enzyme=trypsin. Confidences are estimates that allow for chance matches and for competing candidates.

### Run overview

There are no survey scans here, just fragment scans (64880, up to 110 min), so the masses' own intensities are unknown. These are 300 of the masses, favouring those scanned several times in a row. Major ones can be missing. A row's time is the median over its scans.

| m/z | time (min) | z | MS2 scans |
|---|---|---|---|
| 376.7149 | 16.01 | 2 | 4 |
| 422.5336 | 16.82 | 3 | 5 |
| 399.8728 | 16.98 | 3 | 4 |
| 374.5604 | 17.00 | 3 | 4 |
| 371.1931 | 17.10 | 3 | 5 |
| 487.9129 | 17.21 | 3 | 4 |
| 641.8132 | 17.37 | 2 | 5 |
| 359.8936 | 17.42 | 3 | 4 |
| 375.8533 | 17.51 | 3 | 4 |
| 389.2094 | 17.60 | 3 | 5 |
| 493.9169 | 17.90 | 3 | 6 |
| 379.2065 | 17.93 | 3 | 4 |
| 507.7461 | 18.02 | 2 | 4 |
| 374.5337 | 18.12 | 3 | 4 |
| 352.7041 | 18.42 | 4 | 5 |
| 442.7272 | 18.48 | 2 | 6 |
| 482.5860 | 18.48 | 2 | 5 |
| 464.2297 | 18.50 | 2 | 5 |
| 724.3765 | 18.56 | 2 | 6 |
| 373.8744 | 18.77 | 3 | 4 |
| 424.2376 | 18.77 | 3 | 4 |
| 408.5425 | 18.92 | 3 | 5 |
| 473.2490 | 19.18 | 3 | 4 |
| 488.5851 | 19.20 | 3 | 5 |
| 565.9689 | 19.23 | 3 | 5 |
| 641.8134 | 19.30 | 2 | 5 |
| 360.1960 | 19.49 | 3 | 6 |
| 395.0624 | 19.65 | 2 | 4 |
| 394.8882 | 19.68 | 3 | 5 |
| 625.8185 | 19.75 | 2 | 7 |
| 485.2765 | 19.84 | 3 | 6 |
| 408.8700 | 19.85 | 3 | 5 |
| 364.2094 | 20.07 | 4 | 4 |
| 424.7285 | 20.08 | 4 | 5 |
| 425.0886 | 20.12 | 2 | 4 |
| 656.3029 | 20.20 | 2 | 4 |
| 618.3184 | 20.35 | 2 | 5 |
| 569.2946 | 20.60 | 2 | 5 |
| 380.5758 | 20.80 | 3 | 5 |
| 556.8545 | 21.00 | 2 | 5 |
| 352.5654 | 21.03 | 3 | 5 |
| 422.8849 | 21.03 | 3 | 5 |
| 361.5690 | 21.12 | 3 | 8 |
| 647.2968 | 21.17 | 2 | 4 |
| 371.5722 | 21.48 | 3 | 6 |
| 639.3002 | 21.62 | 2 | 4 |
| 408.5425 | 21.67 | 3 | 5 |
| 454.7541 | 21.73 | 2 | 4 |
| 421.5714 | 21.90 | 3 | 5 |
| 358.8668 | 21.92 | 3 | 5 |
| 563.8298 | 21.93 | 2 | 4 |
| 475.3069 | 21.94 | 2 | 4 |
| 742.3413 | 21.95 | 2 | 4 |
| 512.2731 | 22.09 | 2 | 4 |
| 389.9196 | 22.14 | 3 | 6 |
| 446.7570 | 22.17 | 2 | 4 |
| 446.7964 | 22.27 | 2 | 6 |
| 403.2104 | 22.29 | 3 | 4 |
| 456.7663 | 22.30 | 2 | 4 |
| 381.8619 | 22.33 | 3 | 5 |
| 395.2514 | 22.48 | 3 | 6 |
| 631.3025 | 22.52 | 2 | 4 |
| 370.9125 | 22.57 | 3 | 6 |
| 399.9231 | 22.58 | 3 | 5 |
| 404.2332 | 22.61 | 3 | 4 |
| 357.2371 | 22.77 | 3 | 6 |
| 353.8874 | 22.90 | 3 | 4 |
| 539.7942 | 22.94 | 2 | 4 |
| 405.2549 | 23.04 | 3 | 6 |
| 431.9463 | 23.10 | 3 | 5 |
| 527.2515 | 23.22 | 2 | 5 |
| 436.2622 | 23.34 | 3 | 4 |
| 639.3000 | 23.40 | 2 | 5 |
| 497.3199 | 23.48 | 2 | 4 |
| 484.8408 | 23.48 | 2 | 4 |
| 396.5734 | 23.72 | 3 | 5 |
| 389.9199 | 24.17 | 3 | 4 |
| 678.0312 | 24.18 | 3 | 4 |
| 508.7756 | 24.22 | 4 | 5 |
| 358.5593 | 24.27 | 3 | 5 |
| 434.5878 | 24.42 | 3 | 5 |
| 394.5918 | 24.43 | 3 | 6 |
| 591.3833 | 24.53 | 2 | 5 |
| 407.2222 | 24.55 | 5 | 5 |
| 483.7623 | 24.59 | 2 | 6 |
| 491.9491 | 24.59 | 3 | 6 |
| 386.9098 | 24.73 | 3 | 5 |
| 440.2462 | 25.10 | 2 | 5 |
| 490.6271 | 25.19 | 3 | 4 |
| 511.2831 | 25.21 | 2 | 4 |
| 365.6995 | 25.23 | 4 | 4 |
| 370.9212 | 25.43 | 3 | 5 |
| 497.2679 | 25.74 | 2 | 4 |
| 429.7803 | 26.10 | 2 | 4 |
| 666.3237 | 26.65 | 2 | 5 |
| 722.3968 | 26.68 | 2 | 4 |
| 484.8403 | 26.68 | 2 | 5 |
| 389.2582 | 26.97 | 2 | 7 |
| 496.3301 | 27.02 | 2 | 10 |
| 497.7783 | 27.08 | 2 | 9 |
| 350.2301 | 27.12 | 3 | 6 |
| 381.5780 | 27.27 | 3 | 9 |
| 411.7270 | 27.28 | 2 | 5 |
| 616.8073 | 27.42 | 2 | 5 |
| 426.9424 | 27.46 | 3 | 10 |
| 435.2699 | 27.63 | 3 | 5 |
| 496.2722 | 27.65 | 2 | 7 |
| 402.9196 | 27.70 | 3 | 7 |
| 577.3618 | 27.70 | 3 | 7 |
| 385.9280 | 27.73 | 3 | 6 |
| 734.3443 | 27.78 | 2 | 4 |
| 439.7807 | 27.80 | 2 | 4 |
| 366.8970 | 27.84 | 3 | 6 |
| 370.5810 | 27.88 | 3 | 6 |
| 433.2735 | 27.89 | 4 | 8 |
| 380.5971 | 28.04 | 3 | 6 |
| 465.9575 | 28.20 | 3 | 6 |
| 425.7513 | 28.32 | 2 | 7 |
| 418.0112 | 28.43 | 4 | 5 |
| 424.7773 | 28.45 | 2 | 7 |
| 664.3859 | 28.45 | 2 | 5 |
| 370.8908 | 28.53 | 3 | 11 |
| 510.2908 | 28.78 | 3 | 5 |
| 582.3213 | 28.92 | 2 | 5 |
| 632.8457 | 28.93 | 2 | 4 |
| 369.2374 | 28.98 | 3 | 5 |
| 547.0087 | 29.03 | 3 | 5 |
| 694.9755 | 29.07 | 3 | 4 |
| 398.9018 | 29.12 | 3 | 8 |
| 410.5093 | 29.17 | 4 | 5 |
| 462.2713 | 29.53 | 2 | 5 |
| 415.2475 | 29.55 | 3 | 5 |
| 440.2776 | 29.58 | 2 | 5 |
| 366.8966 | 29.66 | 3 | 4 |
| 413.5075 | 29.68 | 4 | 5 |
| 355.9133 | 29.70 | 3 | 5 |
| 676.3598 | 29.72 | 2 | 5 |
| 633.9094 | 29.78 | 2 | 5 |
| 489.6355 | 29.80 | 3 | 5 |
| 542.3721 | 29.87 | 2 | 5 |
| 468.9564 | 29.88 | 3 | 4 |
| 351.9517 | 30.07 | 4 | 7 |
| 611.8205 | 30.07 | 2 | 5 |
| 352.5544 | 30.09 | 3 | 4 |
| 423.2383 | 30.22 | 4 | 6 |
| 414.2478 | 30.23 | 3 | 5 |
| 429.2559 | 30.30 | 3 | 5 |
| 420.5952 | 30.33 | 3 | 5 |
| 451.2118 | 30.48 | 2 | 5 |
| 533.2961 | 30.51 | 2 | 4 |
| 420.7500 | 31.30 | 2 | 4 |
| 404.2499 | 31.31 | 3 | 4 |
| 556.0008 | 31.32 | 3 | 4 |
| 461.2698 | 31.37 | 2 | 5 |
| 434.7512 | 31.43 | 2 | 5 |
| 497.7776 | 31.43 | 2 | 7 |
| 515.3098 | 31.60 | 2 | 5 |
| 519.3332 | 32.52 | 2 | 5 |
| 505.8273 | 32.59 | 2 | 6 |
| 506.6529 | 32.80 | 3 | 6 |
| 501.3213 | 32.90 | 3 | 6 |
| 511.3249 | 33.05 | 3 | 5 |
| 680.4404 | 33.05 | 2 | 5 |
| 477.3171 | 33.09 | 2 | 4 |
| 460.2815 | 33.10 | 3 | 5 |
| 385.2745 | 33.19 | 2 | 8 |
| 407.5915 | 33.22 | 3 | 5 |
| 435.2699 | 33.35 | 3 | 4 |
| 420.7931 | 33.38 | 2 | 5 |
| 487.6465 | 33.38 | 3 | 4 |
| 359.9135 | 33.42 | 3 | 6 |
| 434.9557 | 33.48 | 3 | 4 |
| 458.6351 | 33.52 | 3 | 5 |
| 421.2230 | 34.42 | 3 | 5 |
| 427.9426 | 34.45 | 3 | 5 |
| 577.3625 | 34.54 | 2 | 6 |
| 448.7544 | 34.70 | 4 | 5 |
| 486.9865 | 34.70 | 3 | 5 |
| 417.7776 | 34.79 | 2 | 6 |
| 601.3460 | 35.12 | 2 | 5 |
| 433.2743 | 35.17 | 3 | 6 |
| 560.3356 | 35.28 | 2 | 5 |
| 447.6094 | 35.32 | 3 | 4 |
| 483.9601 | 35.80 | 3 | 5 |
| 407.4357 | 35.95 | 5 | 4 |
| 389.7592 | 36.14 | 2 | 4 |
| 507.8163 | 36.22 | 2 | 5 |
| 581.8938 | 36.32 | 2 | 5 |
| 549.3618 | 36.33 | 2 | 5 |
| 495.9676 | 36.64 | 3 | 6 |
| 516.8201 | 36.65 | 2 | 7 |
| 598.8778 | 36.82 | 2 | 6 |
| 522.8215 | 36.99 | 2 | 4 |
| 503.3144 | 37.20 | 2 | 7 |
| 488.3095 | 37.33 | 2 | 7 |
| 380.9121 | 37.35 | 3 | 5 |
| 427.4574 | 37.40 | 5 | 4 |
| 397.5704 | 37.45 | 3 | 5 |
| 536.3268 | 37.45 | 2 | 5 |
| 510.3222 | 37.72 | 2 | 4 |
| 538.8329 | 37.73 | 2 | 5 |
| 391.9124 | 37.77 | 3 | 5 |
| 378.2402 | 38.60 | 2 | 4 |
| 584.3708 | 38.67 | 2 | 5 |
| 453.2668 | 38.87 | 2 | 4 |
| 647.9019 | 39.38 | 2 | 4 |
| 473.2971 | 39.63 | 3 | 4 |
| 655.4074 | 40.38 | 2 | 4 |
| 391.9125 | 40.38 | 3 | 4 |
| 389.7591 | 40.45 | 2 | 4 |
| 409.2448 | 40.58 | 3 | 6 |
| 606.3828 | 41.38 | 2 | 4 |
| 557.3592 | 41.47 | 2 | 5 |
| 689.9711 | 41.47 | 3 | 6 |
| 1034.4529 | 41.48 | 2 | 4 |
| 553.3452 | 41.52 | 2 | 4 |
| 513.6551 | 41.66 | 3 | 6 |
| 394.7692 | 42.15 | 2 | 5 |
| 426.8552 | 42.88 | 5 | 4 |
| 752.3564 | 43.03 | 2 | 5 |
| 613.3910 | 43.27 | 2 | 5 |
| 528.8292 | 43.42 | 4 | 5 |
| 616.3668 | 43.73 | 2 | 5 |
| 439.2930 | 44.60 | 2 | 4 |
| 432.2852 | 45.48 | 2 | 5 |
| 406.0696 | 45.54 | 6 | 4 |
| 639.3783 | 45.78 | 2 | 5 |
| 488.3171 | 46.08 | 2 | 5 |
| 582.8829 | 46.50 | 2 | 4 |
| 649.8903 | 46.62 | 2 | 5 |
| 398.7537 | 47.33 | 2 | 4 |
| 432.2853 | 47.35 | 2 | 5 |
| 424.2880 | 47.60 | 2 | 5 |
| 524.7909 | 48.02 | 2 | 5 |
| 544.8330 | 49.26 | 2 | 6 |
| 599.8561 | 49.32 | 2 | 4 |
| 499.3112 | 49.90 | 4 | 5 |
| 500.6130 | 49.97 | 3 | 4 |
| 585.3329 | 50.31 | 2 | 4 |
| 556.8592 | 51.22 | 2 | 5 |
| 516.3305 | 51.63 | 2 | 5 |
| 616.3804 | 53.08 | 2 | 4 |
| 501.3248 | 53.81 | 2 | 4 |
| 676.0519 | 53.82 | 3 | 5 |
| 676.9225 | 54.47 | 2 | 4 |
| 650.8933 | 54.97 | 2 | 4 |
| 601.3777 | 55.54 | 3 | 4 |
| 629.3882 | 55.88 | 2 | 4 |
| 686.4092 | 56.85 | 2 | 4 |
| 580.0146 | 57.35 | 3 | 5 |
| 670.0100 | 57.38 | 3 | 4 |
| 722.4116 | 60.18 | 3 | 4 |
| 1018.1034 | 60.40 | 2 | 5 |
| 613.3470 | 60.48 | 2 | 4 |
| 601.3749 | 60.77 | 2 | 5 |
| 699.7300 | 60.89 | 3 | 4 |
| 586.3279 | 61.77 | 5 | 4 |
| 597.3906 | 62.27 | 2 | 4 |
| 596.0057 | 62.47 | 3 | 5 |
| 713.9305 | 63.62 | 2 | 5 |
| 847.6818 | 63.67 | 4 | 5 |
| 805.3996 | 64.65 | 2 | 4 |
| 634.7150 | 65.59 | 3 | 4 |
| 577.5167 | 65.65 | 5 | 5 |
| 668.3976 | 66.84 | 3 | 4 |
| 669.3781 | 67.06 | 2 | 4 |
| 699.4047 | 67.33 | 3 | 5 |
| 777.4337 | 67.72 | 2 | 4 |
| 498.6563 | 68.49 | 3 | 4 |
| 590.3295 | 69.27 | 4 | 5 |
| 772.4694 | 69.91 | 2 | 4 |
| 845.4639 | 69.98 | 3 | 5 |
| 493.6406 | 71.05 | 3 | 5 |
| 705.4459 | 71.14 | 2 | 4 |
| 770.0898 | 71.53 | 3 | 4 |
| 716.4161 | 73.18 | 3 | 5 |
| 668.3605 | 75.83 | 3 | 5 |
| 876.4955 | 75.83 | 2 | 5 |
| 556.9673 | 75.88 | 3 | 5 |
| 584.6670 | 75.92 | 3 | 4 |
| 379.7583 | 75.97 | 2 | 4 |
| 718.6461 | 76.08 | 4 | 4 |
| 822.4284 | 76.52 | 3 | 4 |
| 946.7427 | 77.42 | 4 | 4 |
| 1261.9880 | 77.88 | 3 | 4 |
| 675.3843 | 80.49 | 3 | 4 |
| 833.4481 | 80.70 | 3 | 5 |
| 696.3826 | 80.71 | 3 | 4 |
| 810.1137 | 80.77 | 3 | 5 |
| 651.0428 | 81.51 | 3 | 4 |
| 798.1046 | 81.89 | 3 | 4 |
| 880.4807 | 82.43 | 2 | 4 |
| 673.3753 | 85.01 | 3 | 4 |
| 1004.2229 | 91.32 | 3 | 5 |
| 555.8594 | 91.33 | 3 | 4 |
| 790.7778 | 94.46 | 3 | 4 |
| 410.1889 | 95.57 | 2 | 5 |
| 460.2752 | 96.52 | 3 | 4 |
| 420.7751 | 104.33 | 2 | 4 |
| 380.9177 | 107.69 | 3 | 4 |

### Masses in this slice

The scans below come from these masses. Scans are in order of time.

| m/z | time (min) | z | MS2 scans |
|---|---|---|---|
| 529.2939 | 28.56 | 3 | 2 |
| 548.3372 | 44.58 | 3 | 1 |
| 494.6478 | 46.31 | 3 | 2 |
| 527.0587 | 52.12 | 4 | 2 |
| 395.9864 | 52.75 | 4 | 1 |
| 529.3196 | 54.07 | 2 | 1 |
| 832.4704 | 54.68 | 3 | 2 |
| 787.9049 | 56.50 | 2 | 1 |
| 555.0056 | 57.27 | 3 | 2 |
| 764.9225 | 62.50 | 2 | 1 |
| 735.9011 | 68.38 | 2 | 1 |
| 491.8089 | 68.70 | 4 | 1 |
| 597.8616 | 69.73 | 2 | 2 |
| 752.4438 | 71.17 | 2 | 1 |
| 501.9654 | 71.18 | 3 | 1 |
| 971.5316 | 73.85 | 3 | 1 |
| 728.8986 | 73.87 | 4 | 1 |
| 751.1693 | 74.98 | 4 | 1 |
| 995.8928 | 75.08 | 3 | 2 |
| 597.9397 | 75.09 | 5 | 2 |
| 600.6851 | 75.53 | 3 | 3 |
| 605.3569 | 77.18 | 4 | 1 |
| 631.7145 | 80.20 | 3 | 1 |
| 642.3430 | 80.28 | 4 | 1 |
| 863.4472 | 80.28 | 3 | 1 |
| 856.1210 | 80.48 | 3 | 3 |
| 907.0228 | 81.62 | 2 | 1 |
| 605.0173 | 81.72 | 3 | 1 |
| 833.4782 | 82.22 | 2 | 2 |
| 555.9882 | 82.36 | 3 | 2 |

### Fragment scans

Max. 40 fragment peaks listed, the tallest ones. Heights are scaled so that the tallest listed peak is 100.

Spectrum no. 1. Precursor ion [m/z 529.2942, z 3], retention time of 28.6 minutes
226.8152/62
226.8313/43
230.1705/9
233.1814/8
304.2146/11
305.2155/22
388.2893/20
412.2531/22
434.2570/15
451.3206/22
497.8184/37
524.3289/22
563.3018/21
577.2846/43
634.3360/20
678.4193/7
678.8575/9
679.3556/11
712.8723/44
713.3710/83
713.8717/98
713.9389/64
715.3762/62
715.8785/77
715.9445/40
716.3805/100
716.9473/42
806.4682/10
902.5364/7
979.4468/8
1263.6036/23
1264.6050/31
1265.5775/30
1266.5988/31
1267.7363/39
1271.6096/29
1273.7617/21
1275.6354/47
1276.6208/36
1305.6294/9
Explained peaks: 451.32 [y1], 304.21 [y2(2+)], 412.25 [y4(2+)], 434.26 [b1], 563.30 [b2], 634.34 [b3], 979.45 [b6], 806.47 [y4-NH3], 305.22 [tag ion]
Likeliest peptide: [TMTpro]-EEAESERK[TMTpro] (highly likely)

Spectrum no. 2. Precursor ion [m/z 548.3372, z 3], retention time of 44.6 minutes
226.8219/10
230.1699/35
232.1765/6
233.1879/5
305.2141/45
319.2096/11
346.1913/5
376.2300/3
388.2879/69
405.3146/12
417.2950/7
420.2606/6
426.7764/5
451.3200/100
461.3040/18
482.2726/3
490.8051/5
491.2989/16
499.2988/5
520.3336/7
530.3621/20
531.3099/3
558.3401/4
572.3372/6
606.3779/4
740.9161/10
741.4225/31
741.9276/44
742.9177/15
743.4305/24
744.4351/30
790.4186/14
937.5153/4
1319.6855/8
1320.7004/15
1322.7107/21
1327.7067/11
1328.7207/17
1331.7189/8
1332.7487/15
Explained peaks: 606.38 [b3], 937.52 [b6], 305.21 [tag ion]
Likeliest peptide: [TMTpro]-STLTTEVK[TMTpro]R (highly likely)

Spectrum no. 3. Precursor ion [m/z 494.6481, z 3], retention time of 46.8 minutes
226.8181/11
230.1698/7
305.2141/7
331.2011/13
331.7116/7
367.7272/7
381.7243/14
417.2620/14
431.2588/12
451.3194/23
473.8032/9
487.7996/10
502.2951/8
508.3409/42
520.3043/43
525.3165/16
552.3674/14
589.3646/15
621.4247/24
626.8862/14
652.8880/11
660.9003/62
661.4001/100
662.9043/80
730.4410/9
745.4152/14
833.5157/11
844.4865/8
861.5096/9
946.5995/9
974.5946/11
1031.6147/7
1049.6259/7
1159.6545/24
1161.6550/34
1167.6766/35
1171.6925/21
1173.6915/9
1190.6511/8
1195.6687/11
Explained peaks: 451.32 [y1], 508.34 [y2], 621.42 [y3], 661.40 [b3], 331.20 [b3(2+)], 381.72 [b4(2+)], 861.51 [b5], 431.26 [b5(2+)], 974.59 [b6], 487.80 [b6(2+)], 1031.61 [b7], 745.42 [b4-NH3], 844.49 [b5-NH3], 833.52 [a5], 946.60 [a6], 305.21 [tag ion]
Likeliest peptide: [TMTpro]-RAETVLGK[TMTpro] (almost certain)

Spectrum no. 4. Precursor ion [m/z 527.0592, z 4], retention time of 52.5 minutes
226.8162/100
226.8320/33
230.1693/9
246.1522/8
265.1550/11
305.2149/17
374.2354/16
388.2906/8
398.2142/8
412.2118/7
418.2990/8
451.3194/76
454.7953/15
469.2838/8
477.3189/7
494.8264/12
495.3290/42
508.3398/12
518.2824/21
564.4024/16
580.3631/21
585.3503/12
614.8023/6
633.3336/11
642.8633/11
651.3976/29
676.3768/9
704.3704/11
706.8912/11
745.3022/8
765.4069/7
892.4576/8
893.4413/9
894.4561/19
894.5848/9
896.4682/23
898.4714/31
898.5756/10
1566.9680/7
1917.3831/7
Explained peaks: 451.32 [y1], 564.40 [y2], 454.80 [b4(2+)], 585.35 [b7(2+)], 642.86 [b8(2+)], 706.89 [b9(2+)], 305.21 [tag ion]
Likeliest peptide: [TMTpro]-K[TMTpro]GGGFGGDQELK[TMTpro] (almost certain)

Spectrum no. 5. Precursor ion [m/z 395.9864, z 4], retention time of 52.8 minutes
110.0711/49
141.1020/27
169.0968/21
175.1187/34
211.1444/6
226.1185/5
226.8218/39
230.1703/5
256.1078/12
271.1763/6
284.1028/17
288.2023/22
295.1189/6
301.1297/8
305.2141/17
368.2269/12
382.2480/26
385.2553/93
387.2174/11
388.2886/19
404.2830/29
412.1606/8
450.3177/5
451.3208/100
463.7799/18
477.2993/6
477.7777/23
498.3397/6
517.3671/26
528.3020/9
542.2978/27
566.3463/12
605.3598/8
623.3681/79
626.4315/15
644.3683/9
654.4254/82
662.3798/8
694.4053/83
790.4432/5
Explained peaks: 175.12 [y1], 288.20 [y2], 385.26 [y3], 498.34 [y4], 790.44 [y6], 404.28 [b1], 517.37 [b2], 654.43 [b3], 477.78 [b5(2+)], 542.30 [b6(2+)], 271.18 [y2-NH3], 368.23 [y3-NH3], 387.22 [y6-NH3(2+)], 626.43 [a3], 211.14 [int(IP)], 301.13 [int(HY)], 110.07 [H immonium], 305.21 [tag ion]
Likeliest peptide: [TMTpro]-VIHHYEIPLR (almost certain)

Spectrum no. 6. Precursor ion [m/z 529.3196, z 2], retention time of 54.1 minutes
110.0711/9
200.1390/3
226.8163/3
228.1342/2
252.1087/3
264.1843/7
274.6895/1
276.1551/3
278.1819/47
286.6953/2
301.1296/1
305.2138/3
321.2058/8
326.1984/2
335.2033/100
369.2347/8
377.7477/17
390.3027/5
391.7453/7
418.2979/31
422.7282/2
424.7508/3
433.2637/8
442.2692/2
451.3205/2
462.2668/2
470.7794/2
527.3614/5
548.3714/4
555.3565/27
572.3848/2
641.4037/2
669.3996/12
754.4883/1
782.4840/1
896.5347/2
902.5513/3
Explained peaks: 276.16 [y3], 418.30 [b1], 555.36 [b2], 669.40 [b3], 782.48 [b4], 391.75 [b4(2+)], 442.27 [b5(2+)], 470.78 [b6(2+)], 433.26 [b5-H2O(2+)], 462.27 [b6-NH3(2+)], 390.30 [a1], 527.36 [a2], 641.40 [a3], 754.49 [a4], 110.07 [H immonium], 305.21 [tag ion]
Likeliest peptide: [TMTpro]-IHNITGV (almost certain)

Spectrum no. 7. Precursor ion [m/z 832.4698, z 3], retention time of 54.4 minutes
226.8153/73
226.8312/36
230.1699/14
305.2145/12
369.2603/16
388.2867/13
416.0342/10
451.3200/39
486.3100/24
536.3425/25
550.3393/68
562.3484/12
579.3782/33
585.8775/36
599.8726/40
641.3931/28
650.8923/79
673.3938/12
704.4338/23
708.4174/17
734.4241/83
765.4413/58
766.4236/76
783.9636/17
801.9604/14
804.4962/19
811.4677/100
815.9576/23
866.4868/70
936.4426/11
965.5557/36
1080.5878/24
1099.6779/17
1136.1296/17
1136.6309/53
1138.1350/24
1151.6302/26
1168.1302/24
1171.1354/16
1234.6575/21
Explained peaks: 451.32 [y1], 579.38 [y2], 369.26 [b1(2+)], 486.31 [b3(2+)], 1099.68 [b4], 550.34 [b4(2+)], 599.87 [b5(2+)], 673.39 [b6(2+)], 766.42 [b8(2+)], 815.96 [b9(2+)], 562.35 [y2-NH3], 305.21 [tag ion]
Likeliest peptide: [TMTpro]-K[TMTpro]YAQVM[Oxidation]ADVIGDQK[TMTpro] as its M+1 isotope (about even) / [TMTpro]-K[TMTpro]YAQVM[Oxidation]ADVIGDQ[Deamidated]K[TMTpro] (less likely)

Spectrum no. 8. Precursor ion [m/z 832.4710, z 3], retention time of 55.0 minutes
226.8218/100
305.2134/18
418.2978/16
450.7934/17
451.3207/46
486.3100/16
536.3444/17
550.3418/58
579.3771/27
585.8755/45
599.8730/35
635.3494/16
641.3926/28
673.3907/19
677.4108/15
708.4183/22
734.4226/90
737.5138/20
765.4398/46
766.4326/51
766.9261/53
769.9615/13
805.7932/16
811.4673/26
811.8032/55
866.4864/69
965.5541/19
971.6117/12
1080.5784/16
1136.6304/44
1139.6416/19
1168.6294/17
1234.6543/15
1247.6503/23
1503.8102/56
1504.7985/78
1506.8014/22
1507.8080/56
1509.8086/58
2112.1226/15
Explained peaks: 451.32 [y1], 579.38 [y2], 737.51 [b1], 450.79 [b2(2+)], 971.61 [b3], 486.31 [b3(2+)], 550.34 [b4(2+)], 599.87 [b5(2+)], 673.39 [b6(2+)], 766.43 [b8(2+)], 305.21 [tag ion]
Likeliest peptide: [TMTpro]-K[TMTpro]YAQVM[Oxidation]ADVIGDQK[TMTpro] as its M+1 isotope (about even) / [TMTpro]-K[TMTpro]YAQVM[Oxidation]ADVIGDQ[Deamidated]K[TMTpro] (about even)

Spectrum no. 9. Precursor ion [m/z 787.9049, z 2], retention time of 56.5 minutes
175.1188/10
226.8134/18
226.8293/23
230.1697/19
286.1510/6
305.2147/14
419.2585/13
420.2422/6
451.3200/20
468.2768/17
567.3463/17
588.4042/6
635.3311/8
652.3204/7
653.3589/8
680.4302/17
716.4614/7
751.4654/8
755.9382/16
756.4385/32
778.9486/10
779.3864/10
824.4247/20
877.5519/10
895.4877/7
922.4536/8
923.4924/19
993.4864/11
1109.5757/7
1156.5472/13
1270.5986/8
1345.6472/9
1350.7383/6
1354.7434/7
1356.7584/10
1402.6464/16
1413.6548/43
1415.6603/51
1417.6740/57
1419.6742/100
Explained peaks: 175.12 [y1], 652.32 [y4], 922.45 [y7], 993.49 [y8], 1156.55 [y9], 419.26 [b1], 653.36 [b3], 824.42 [b5], 923.49 [b6], 1109.58 [b7], 286.15 [y2-NH3], 779.39 [parent-NH3(2+)], 305.21 [tag ion]
Likeliest peptide: [TMTpro]-NYAGNVWYQR (almost certain)

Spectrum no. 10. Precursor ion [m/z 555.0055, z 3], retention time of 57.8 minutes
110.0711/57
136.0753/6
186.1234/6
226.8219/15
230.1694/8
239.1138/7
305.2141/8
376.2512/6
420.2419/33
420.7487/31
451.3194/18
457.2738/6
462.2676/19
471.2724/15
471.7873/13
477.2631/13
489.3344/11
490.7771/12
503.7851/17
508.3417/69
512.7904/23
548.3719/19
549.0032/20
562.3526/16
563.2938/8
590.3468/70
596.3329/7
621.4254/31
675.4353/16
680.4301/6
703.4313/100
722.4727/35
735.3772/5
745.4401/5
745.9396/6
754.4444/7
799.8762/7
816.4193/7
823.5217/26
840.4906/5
Explained peaks: 451.32 [y1], 508.34 [y2], 621.43 [y3], 722.47 [y4], 823.52 [y5], 420.24 [b1], 477.26 [b2], 590.35 [b3], 703.43 [b4], 840.49 [b5], 420.75 [b5(2+)], 471.27 [b6(2+)], 471.79 [y6-H2O(2+)], 462.27 [b6-H2O(2+)], 512.79 [b7-H2O(2+)], 562.35 [a3], 675.44 [a4], 549.00 [parent-H2O(3+)], 239.11 [int(HT)], 110.07 [H immonium], 305.21 [tag ion]
Likeliest peptide: [TMTpro]-N[Deamidated]GIIHTTIGK[TMTpro] (almost certain)

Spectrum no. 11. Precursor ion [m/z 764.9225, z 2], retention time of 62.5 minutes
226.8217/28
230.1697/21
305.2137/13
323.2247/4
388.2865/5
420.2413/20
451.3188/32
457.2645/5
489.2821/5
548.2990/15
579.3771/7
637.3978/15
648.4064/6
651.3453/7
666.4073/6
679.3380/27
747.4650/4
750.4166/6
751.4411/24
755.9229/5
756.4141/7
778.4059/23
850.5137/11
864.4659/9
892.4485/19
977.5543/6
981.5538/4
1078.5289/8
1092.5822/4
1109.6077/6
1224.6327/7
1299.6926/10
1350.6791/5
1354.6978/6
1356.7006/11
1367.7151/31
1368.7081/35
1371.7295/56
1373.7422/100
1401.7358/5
Explained peaks: 451.32 [y1], 637.40 [y2], 751.44 [y3], 850.51 [y4], 981.55 [y5], 1109.61 [y6], 420.24 [b1], 548.30 [b2], 679.34 [b3], 778.41 [b4], 892.45 [b5], 1078.53 [b6], 1092.58 [y6-NH3], 651.35 [a3], 750.42 [a4], 755.92 [parent-H2O(2+)], 756.41 [parent-NH3(2+)], 305.21 [tag ion]
Likeliest peptide: [TMTpro]-DQMVNWK[TMTpro] (almost certain)

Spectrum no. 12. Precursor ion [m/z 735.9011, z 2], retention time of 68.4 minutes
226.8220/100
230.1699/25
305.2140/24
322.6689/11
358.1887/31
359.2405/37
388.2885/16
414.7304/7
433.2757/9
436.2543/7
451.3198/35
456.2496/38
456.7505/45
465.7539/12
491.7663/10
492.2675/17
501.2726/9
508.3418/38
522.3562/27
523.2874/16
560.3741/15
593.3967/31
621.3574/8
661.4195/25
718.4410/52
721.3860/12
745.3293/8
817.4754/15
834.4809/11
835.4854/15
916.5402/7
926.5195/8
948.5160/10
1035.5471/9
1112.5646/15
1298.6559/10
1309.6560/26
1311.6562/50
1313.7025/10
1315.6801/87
Explained peaks: 359.24 [y3], 948.52 [y8], 1035.55 [y9], 436.25 [b1], 523.29 [b2], 721.39 [b4], 1112.56 [b7], 465.75 [y8-H2O(2+)], 305.21 [tag ion]
Likeliest peptide: [TMTpro]-MSPTIYDIAR (almost certain)

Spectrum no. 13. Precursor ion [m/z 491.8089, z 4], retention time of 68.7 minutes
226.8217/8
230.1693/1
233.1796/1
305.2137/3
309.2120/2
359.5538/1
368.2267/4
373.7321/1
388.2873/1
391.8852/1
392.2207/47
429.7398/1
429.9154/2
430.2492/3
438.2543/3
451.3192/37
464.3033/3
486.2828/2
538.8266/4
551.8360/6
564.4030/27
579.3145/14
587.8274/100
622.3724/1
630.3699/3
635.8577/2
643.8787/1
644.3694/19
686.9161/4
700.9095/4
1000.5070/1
Explained peaks: 451.32 [y1], 564.40 [y2], 309.21 [b2(2+)], 373.73 [b3(2+)], 438.25 [b4(2+)], 587.83 [b7(2+)], 392.22 [b7(3+)], 644.37 [b8(2+)], 429.92 [b8(3+)], 700.91 [b9(2+)], 429.74 [b4-NH3(2+)], 486.28 [b5-NH3(2+)], 579.31 [b7-NH3(2+)], 635.86 [b8-NH3(2+)], 305.21 [tag ion], 430.25 [b8(3+) iso1]
Likeliest peptide: [TMTpro]-RREELADLILK[TMTpro] (almost certain)

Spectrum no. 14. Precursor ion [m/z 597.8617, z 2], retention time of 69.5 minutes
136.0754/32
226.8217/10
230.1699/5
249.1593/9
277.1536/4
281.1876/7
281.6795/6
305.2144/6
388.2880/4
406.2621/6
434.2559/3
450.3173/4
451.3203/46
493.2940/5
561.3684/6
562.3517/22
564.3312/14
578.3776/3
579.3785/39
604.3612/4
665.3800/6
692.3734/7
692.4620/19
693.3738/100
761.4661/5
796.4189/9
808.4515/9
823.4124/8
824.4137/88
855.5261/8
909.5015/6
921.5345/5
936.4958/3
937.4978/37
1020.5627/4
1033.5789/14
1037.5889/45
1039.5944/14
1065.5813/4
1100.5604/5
Explained peaks: 761.47 [y7], 434.26 [b1], 604.36 [b3], 808.45 [b5], 921.53 [b6], 406.26 [a1], 305.21 [tag ion]
Likeliest peptide: [TMTpro]-EVAFGLVR (highly likely)
Probable co-eluting peptide: [TMTpro]-TSAEMLYLQK[TMTpro], 3+, precursor 598.01. Ions: 451.32 [y1], 493.29 [b2], 564.33 [b3], 579.38 [y2], 692.46 [y3], 693.37 [b4], 824.41 [b5], 855.53 [y4], 937.50 [b6], 1100.56 [b7]

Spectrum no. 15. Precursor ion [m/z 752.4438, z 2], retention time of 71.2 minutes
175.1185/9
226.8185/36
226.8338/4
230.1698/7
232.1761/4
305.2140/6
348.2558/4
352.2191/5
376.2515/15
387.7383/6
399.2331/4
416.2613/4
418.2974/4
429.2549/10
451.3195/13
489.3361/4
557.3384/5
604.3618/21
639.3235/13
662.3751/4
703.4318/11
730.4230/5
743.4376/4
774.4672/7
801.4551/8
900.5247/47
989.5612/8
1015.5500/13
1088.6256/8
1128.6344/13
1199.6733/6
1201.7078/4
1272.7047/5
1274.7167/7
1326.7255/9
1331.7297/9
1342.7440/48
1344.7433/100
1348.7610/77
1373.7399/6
Explained peaks: 175.12 [y1], 416.26 [y3], 730.42 [y6], 801.46 [y7], 900.52 [y8], 1015.55 [y9], 1128.63 [y10], 376.25 [b1], 489.34 [b2], 604.36 [b3], 703.43 [b4], 774.47 [b5], 989.56 [b7], 1088.63 [b8], 1201.71 [b9], 399.23 [y3-NH3], 348.26 [a1], 743.44 [parent-H2O(2+)], 305.21 [tag ion]
Likeliest peptide: [TMTpro]-ALDVATNVLQR (almost certain)

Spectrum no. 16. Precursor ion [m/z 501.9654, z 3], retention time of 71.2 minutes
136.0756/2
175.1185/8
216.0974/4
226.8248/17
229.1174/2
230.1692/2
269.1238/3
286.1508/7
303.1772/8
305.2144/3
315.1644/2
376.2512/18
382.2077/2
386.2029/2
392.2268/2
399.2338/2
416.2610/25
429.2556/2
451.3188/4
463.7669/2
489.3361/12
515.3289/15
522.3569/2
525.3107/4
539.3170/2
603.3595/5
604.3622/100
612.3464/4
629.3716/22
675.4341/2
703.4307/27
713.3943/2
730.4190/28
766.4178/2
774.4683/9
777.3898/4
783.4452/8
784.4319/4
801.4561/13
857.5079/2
Same neutral mass as scan 15, at another charge and at about the same time. The peaks in common include that scan's b2, b3, b4, b5, y1, y3, y6 and y7.
Explained peaks: 175.12 [y1], 303.18 [y2], 416.26 [y3], 515.33 [y4], 629.37 [y5], 730.42 [y6], 801.46 [y7], 376.25 [b1], 489.34 [b2], 604.36 [b3], 703.43 [b4], 774.47 [b5], 286.15 [y2-NH3], 399.23 [y3-NH3], 612.35 [y5-NH3], 713.39 [y6-NH3], 783.45 [y7-H2O], 784.43 [y7-NH3], 392.23 [y7-H2O(2+)], 857.51 [b6-H2O], 675.43 [a4], 216.10 [int(TN)], 229.12 [int(LD)], 315.16 [int(TNV)], 386.20 [int(VATN)], 305.21 [tag ion]
Likeliest peptide: [TMTpro]-ALDVATNVLQR (almost certain)

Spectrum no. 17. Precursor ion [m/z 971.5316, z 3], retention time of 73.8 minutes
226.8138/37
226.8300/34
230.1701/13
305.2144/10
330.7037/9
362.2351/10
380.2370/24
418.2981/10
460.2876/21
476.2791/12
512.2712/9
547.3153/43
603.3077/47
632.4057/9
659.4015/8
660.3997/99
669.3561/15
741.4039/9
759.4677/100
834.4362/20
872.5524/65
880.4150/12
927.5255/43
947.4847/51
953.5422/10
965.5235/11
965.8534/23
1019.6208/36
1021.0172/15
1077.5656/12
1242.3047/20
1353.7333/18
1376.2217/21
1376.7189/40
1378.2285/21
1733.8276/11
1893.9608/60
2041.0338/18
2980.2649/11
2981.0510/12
Explained peaks: 603.31 [y5], 1353.73 [y9], 741.40 [y10(2+)], 834.44 [y12(2+)], 1893.96 [y14], 947.48 [y14(2+)], 2041.03 [y15], 1021.02 [y15(2+)], 1077.57 [y16(2+)], 362.24 [b1], 476.28 [b2], 547.32 [b3], 660.40 [b4], 759.47 [b5], 872.55 [b6], 1019.62 [b7], 632.41 [a4], 965.52 [parent-H2O(3+)], 965.85 [parent-NH3(3+)], 305.21 [tag ion]
Likeliest peptide: [TMTpro]-GNAIVLFPEGEQGNFK[TMTpro]PTTER (almost certain)

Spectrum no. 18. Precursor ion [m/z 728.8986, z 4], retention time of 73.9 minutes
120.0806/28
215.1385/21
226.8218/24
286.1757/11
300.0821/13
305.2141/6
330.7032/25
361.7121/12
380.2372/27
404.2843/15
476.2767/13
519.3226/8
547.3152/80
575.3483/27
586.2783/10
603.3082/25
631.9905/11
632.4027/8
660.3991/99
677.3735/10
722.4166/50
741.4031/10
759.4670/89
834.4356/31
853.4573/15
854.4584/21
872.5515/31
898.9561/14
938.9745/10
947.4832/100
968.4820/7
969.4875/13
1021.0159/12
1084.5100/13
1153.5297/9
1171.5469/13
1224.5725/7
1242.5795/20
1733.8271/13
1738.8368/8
The same neutral mass as scan 17, in a different charge state and at about the same time. The peaks in common include that scan's b4, b5, b6, y5, y10(2+), y12(2+), y14(2+) and y15(2+).
Explained peaks: 603.31 [y5], 677.37 [y9(2+)], 741.40 [y10(2+)], 834.44 [y12(2+)], 898.96 [y13(2+)], 947.48 [y14(2+)], 631.99 [y14(3+)], 1021.02 [y15(2+)], 476.28 [b2], 547.32 [b3], 660.40 [b4], 759.47 [b5], 872.55 [b6], 586.28 [y5-NH3], 938.97 [y14-NH3(2+)], 519.32 [a3], 632.40 [a4], 120.08 [F immonium], 305.21 [tag ion]
Likeliest peptide: [TMTpro]-GNAIVLFPEGEQGNFK[TMTpro]PTTER (almost certain)

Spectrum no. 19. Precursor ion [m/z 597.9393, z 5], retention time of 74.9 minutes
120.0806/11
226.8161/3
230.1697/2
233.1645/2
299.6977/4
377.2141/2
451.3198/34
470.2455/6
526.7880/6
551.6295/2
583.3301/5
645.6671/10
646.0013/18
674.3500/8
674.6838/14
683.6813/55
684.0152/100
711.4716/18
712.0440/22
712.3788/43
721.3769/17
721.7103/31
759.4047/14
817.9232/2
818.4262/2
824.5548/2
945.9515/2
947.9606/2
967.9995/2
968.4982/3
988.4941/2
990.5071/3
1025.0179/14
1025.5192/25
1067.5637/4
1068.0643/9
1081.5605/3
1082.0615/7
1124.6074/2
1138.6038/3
Explained peaks: 451.32 [y1], 299.70 [y2(2+)], 711.47 [y3], 824.55 [y4], 377.21 [b3(2+)], 470.25 [b5(2+)], 526.79 [b6(2+)], 583.33 [b7(2+)], 968.00 [b14(2+)], 645.67 [b14(3+)], 1025.02 [b15(2+)], 683.68 [b15(3+)], 1081.56 [b16(2+)], 721.38 [b16(3+)], 817.92 [b11-NH3(2+)], 120.08 [F immonium], 646.00 [b14(3+) iso1], 684.02 [b15(3+) iso1], 721.71 [b16(3+) iso1], 818.43 [b11-NH3(2+) iso1], 968.50 [b14(2+) iso1], 1025.52 [b15(2+) iso1], 1082.06 [b16(2+) iso1]
Likeliest peptide: [TMTpro]-RYEGEIIQSDRPGENILLFK[TMTpro] (almost certain)

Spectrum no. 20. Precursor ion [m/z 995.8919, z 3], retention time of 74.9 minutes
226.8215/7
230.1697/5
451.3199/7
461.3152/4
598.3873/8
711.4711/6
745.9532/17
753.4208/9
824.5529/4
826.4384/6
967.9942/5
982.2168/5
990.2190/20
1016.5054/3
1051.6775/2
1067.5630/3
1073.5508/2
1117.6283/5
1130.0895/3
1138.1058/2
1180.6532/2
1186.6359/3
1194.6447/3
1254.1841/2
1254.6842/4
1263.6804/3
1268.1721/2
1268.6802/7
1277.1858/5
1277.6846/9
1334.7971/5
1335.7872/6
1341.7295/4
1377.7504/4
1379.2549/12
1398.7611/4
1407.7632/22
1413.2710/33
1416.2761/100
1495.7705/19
Same neutral mass as scan 19, at another charge and at about the same time. Recurring here: that scan's b14(2+), y1, y3 and y4.
Explained peaks: 451.32 [y1], 598.39 [y2], 711.47 [y3], 824.55 [y4], 1051.68 [y6], 1334.80 [y9], 745.95 [y10(2+)], 461.32 [b1], 753.42 [b3], 1495.77 [b10], 826.44 [b11(2+)], 967.99 [b14(2+)], 1138.11 [b17(2+)], 1194.64 [b18(2+)], 1268.17 [b19(2+)], 1254.18 [y19-H2O(2+)], 1016.51 [b15-NH3(2+)], 990.22 [parent-NH3(3+)], 1254.68 [y19-H2O(2+) iso1], 1268.68 [b19(2+) iso1]
Likeliest peptide: [TMTpro]-RYEGEIIQSDRPGENILLFK[TMTpro] (highly likely)

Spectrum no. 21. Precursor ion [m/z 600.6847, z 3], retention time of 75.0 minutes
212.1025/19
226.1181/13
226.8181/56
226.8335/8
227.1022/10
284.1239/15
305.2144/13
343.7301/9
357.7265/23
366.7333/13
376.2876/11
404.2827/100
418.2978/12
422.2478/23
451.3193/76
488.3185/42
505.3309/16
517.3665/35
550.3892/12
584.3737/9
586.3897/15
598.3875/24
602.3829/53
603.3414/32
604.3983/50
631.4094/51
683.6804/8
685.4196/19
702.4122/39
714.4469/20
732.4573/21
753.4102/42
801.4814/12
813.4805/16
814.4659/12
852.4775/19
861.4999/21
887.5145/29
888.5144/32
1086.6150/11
Explained peaks: 451.32 [y1], 598.39 [y2], 685.42 [y3], 814.47 [y4], 418.30 [b1], 505.33 [b2], 604.40 [b3], 887.51 [b6], 586.39 [b3-H2O], 284.12 [int(PEG)], 305.21 [tag ion], 888.51 [b6 iso1]
Likeliest peptide: [TMTpro]-ISVPEGVESFK[TMTpro] (almost certain)

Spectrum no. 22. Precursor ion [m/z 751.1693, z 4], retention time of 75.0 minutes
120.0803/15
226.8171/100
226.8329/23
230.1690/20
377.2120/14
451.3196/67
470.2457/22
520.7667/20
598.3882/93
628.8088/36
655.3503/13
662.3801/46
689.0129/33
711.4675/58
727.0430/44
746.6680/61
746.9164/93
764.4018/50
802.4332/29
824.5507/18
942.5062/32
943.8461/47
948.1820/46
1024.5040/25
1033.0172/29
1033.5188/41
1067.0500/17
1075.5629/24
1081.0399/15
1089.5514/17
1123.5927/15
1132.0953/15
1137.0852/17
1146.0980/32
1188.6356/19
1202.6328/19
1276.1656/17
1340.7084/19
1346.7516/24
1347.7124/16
Explained peaks: 451.32 [y1], 598.39 [y2], 711.47 [y3], 824.55 [y4], 377.21 [b3(2+)], 470.25 [b5(2+)], 1033.02 [b15(2+)], 689.01 [b15(3+)], 1089.55 [b16(2+)], 1146.10 [b17(2+)], 764.40 [b17(3+)], 1202.63 [b18(2+)], 1276.17 [b19(2+)], 1024.50 [b15-NH3(2+)], 1081.04 [b16-NH3(2+)], 1137.09 [b17-H2O(2+)], 746.67 [parent-H2O(4+)], 746.92 [parent-NH3(4+)], 120.08 [F immonium], 1033.52 [b15(2+) iso1]
Likeliest peptide: [TMTpro]-RYEGEIIQSDRP[Oxidation]GENILLFK[TMTpro] (less likely)

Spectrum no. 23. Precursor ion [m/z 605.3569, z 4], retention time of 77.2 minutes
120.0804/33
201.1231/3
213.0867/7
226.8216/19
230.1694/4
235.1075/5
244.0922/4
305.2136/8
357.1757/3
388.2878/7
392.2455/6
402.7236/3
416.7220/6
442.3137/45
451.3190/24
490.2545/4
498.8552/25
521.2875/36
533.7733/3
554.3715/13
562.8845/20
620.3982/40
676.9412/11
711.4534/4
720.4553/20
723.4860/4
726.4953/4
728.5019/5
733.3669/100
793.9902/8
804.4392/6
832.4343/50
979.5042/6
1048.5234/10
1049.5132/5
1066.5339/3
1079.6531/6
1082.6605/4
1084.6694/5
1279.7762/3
Explained peaks: 451.32 [y1], 442.31 [y2(2+)], 498.86 [y3(2+)], 562.88 [y4(2+)], 620.40 [y5(2+)], 676.94 [y6(2+)], 720.46 [y7(2+)], 793.99 [y8(2+)], 392.25 [b1], 521.29 [b2], 733.37 [b4], 832.43 [b5], 979.50 [b6], 1066.53 [b7], 554.37 [y4-NH3(2+)], 711.45 [y7-H2O(2+)], 1048.52 [b7-H2O], 804.44 [a5], 201.12 [int(SL)], 213.09 [int(PD)], 235.11 [int(FS)], 244.09 [int(DQ)], 357.18 [int(LDQ)], 120.08 [F immonium], 305.21 [tag ion]
Likeliest peptide: [TMTpro]-SEPDVFSLDQLK[TMTpro]K[TMTpro] (almost certain)

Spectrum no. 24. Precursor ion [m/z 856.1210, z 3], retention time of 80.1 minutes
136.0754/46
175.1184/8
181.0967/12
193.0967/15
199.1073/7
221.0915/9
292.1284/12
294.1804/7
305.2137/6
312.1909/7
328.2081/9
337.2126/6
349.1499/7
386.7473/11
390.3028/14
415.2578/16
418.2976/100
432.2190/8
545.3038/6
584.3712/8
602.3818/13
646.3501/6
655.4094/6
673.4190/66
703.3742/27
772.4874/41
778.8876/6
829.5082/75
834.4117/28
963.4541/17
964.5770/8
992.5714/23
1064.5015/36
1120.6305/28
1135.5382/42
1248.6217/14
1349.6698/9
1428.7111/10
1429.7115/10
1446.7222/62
Explained peaks: 175.12 [y1], 432.22 [y3], 545.30 [y4], 646.35 [y5], 703.37 [y6], 834.41 [y7], 963.45 [y8], 1064.50 [y9], 1135.54 [y10], 1248.62 [y11], 1349.67 [y12], 1446.72 [y13], 418.30 [b1], 602.38 [b3], 673.42 [b4], 772.49 [b5], 829.51 [b6], 992.57 [b7], 1120.63 [b8], 1428.71 [y13-H2O], 778.89 [y14-H2O(2+)], 584.37 [b3-H2O], 655.41 [b4-H2O], 390.30 [a1], 964.58 [a7], 181.10 [int(PT-H2O)], 193.10 [int(GY-CO)], 199.11 [int(PT)], 221.09 [int(GY)], 292.13 [int(YQ)], 294.18 [int(PTL-H2O)], 312.19 [int(PTL)], 349.15 [int(GYQ)], 136.08 [Y immonium], 305.21 [tag ion], 1429.71 [y13-H2O iso1]
Likeliest peptide: [TMTpro]-IPSAVGYQPTLATEMGTLQER (almost certain)

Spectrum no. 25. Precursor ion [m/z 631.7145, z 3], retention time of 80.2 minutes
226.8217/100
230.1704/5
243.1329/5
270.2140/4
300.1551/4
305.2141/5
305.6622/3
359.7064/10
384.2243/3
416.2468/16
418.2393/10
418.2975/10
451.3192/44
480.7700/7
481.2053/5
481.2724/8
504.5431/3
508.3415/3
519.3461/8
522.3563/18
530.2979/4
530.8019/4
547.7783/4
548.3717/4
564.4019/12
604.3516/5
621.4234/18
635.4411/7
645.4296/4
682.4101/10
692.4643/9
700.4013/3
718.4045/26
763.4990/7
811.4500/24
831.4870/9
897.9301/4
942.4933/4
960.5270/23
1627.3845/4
Explained peaks: 451.32 [y1], 564.40 [y2], 621.42 [y3], 692.46 [y4], 763.50 [y5], 418.30 [b1], 718.40 [b4], 831.49 [b5], 960.53 [b6], 300.16 [int(EGL)], 305.21 [tag ion]
Likeliest peptide: [TMTpro]-LNEGLEVAAAGLK[TMTpro] (almost certain)
Probable co-eluting peptide: [TMTpro]-TIYEMTSELAK[TMTpro], 3+, precursor 632.02. Ions: 519.35 [b2], 522.36 [y2], 635.44 [y3], 682.41 [b3], 811.45 [b4], 942.49 [b5]

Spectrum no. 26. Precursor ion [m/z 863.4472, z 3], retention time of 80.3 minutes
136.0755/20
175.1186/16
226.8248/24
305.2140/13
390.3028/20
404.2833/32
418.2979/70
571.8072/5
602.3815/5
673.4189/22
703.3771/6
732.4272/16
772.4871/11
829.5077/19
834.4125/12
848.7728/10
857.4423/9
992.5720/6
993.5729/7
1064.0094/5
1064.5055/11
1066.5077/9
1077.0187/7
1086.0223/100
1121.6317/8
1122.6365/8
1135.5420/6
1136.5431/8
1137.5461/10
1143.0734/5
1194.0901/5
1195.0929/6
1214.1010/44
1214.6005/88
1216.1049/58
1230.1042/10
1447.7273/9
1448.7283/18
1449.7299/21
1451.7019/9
Explained peaks: no ion series assigned
Likeliest peptide: no peptide assigned

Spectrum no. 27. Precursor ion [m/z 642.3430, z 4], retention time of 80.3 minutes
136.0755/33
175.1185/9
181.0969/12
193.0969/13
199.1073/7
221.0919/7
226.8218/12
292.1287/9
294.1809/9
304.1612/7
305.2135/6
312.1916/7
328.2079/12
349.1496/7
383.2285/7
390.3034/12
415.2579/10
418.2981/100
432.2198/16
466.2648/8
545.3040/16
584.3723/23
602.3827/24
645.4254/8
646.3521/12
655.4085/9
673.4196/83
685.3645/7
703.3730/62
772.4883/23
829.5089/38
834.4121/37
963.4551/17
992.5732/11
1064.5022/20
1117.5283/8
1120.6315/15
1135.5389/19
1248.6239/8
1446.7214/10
The same neutral mass as scan 24, at another charge and at about the same time. Recurring here: that scan's y5, y6, y7, y8, y9, y10, y11 and y13.
Explained peaks: 175.12 [y1], 304.16 [y2], 432.22 [y3], 545.30 [y4], 646.35 [y5], 703.37 [y6], 834.41 [y7], 963.46 [y8], 1064.50 [y9], 1135.54 [y10], 1248.62 [y11], 1446.72 [y13], 418.30 [b1], 602.38 [b3], 673.42 [b4], 772.49 [b5], 829.51 [b6], 992.57 [b7], 1120.63 [b8], 685.36 [y6-H2O], 1117.53 [y10-H2O], 584.37 [b3-H2O], 655.41 [b4-H2O], 390.30 [a1], 645.43 [a4], 181.10 [int(PT-H2O)], 193.10 [int(GY-CO)], 199.11 [int(PT)], 221.09 [int(GY)], 292.13 [int(YQ)], 294.18 [int(PTL-H2O)], 312.19 [int(PTL)], 349.15 [int(GYQ)], 383.23 [int(PTLA)], 136.08 [Y immonium], 305.21 [tag ion]
Likeliest peptide: [TMTpro]-IPSAVGYQPTLATEMGTLQER (almost certain)

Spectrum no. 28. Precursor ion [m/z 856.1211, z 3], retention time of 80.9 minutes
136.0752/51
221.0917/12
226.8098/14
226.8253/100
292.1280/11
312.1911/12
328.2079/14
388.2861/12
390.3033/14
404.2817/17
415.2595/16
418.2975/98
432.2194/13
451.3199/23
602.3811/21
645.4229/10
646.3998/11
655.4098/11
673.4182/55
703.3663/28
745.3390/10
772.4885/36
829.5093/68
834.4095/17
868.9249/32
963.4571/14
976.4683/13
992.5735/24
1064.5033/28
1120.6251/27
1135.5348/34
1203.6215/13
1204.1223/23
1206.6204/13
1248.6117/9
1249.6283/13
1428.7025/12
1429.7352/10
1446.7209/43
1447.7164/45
The same precursor as scan 24. Recurring here: scan 24's y3, y6, y7, y8, y9, y10, y11 and y13.
Explained peaks: 432.22 [y3], 703.37 [y6], 834.41 [y7], 963.46 [y8], 1064.50 [y9], 1135.53 [y10], 1248.61 [y11], 1446.72 [y13], 418.30 [b1], 602.38 [b3], 673.42 [b4], 772.49 [b5], 829.51 [b6], 992.57 [b7], 1120.63 [b8], 1428.70 [y13-H2O], 655.41 [b4-H2O], 390.30 [a1], 645.42 [a4], 221.09 [int(GY)], 292.13 [int(YQ)], 312.19 [int(PTL)], 136.08 [Y immonium], 1447.72 [y13 iso1]
Likeliest peptide: [TMTpro]-IPSAVGYQPTLATEMGTLQER (almost certain)

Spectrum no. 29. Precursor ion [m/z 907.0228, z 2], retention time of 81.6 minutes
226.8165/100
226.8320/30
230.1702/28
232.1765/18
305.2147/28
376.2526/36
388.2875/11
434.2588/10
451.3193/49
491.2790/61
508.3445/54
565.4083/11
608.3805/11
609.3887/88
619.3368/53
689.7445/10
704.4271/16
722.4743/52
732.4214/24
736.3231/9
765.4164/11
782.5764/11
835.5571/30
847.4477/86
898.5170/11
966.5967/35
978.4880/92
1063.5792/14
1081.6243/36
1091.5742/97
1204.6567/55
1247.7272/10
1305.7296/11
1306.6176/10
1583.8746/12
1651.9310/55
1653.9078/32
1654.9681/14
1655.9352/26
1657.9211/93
Explained peaks: 451.32 [y1], 508.34 [y2], 609.39 [y3], 722.47 [y4], 835.56 [y5], 966.60 [y6], 1081.62 [y7], 376.25 [b1], 491.28 [b2], 619.34 [b3], 732.42 [b4], 847.45 [b5], 978.49 [b6], 1091.57 [b7], 1204.66 [b8], 704.43 [a4], 1063.58 [a7], 898.52 [parent-NH3(2+)], 305.21 [tag ion]
Likeliest peptide: [TMTpro]-ADQIDMLITGK[TMTpro] (almost certain)

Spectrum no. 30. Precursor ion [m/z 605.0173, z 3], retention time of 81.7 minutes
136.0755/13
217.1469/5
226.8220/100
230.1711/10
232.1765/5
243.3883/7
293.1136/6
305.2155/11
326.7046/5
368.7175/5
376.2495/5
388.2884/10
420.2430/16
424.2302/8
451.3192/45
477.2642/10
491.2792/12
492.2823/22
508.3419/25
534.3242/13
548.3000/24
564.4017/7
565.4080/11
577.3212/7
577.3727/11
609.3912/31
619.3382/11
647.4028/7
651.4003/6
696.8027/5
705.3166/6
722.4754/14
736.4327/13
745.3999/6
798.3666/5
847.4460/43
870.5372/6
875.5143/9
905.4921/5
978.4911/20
Same neutral mass as scan 29, in a different charge state and at about the same time. The peaks in common include scan 29's b2, b3, b5, b6, y1, y2, y3 and y4.
Explained peaks: 451.32 [y1], 508.34 [y2], 609.39 [y3], 722.48 [y4], 376.25 [b1], 491.28 [b2], 619.34 [b3], 847.45 [b5], 978.49 [b6], 305.22 [tag ion]
Likeliest peptide: [TMTpro]-ADQIDMLITGK[TMTpro] (almost certain)

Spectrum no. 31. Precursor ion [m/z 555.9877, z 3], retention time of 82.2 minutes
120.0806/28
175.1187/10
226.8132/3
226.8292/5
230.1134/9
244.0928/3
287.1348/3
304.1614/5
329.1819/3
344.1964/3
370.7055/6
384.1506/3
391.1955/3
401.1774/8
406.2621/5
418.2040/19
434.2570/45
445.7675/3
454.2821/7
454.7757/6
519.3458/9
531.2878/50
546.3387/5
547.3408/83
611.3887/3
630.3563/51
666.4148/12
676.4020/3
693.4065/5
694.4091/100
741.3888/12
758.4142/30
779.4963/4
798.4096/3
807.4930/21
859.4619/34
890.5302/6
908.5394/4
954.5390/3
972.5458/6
Explained peaks: 175.12 [y1], 304.16 [y2], 418.20 [y3], 531.29 [y4], 630.36 [y5], 758.41 [y6], 859.46 [y7], 972.55 [y8], 434.26 [b1], 547.34 [b2], 694.41 [b3], 807.49 [b4], 908.54 [b5], 287.13 [y2-NH3], 401.18 [y3-NH3], 741.39 [y6-NH3], 370.71 [y6-H2O(2+)], 954.54 [y8-H2O], 676.40 [b3-H2O], 890.53 [b5-H2O], 406.26 [a1], 519.35 [a2], 666.41 [a3], 779.50 [a4], 230.11 [int(TQ)], 244.09 [int(NE)], 329.18 [int(TQV)], 120.08 [F immonium]
Likeliest peptide: [TMTpro]-EIFLTQVINER (almost certain)

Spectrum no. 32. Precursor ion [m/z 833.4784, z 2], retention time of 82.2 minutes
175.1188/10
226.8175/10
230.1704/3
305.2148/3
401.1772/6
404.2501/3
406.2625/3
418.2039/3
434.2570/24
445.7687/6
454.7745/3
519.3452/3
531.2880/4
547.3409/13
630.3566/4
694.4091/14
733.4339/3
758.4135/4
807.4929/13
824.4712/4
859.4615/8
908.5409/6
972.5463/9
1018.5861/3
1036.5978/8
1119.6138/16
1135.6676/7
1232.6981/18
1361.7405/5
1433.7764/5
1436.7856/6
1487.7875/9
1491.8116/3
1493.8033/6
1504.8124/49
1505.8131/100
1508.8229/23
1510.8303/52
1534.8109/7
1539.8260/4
The same neutral mass as scan 31, at another charge and at about the same time. The peaks in common include scan 31's b5, y1, y3, y4, y5, y6, y7 and y8.
Explained peaks: 175.12 [y1], 418.20 [y3], 531.29 [y4], 630.36 [y5], 758.41 [y6], 859.46 [y7], 972.55 [y8], 1119.61 [y9], 1232.70 [y10], 434.26 [b1], 547.34 [b2], 694.41 [b3], 807.49 [b4], 908.54 [b5], 1036.60 [b6], 1135.67 [b7], 401.18 [y3-NH3], 1018.59 [b6-H2O], 406.26 [a1], 519.35 [a2], 824.47 [parent-H2O(2+)], 305.21 [tag ion]
Likeliest peptide: [TMTpro]-EIFLTQVINER (almost certain)

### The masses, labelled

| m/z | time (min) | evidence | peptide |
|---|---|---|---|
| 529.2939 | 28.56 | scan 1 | [TMTpro]-EEAESERK[TMTpro] |
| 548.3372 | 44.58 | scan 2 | [TMTpro]-STLTTEVK[TMTpro]R |
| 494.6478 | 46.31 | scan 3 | [TMTpro]-RAETVLGK[TMTpro] |
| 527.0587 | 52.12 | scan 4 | [TMTpro]-K[TMTpro]GGGFGGDQELK[TMTpro] |
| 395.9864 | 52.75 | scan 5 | [TMTpro]-VIHHYEIPLR |
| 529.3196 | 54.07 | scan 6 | [TMTpro]-IHNITGV |
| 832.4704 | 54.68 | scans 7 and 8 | [TMTpro]-K[TMTpro]YAQVM[Oxidation]ADVIGDQK[TMTpro] as its M+1 isotope (uncertain) |
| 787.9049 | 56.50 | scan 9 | [TMTpro]-NYAGNVWYQR |
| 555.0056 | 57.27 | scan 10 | [TMTpro]-N[Deamidated]GIIHTTIGK[TMTpro] |
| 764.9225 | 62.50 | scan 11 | [TMTpro]-DQMVNWK[TMTpro] |
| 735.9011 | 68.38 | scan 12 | [TMTpro]-MSPTIYDIAR |
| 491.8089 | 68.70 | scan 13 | [TMTpro]-RREELADLILK[TMTpro] |
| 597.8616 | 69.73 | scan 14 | [TMTpro]-EVAFGLVR |
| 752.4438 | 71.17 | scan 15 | [TMTpro]-ALDVATNVLQR |
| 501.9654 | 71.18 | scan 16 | [TMTpro]-ALDVATNVLQR |
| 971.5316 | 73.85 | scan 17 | [TMTpro]-GNAIVLFPEGEQGNFK[TMTpro]PTTER |
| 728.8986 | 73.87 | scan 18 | [TMTpro]-GNAIVLFPEGEQGNFK[TMTpro]PTTER |
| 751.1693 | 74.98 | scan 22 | [TMTpro]-RYEGEIIQSDRP[Oxidation]GENILLFK[TMTpro] (only a guess) |
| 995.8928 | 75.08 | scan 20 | [TMTpro]-RYEGEIIQSDRPGENILLFK[TMTpro] |
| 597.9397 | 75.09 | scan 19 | [TMTpro]-RYEGEIIQSDRPGENILLFK[TMTpro] |
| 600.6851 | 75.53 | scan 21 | [TMTpro]-ISVPEGVESFK[TMTpro] |
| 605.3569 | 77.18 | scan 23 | [TMTpro]-SEPDVFSLDQLK[TMTpro]K[TMTpro] |
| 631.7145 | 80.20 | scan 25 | [TMTpro]-LNEGLEVAAAGLK[TMTpro] |
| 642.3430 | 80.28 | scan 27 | [TMTpro]-IPSAVGYQPTLATEMGTLQER |
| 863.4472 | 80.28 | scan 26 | no label |
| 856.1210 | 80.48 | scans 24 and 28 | [TMTpro]-IPSAVGYQPTLATEMGTLQER |
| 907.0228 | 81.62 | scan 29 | [TMTpro]-ADQIDMLITGK[TMTpro] |
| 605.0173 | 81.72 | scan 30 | [TMTpro]-ADQIDMLITGK[TMTpro] |
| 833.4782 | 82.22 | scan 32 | [TMTpro]-EIFLTQVINER |
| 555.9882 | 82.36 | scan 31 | [TMTpro]-EIFLTQVINER |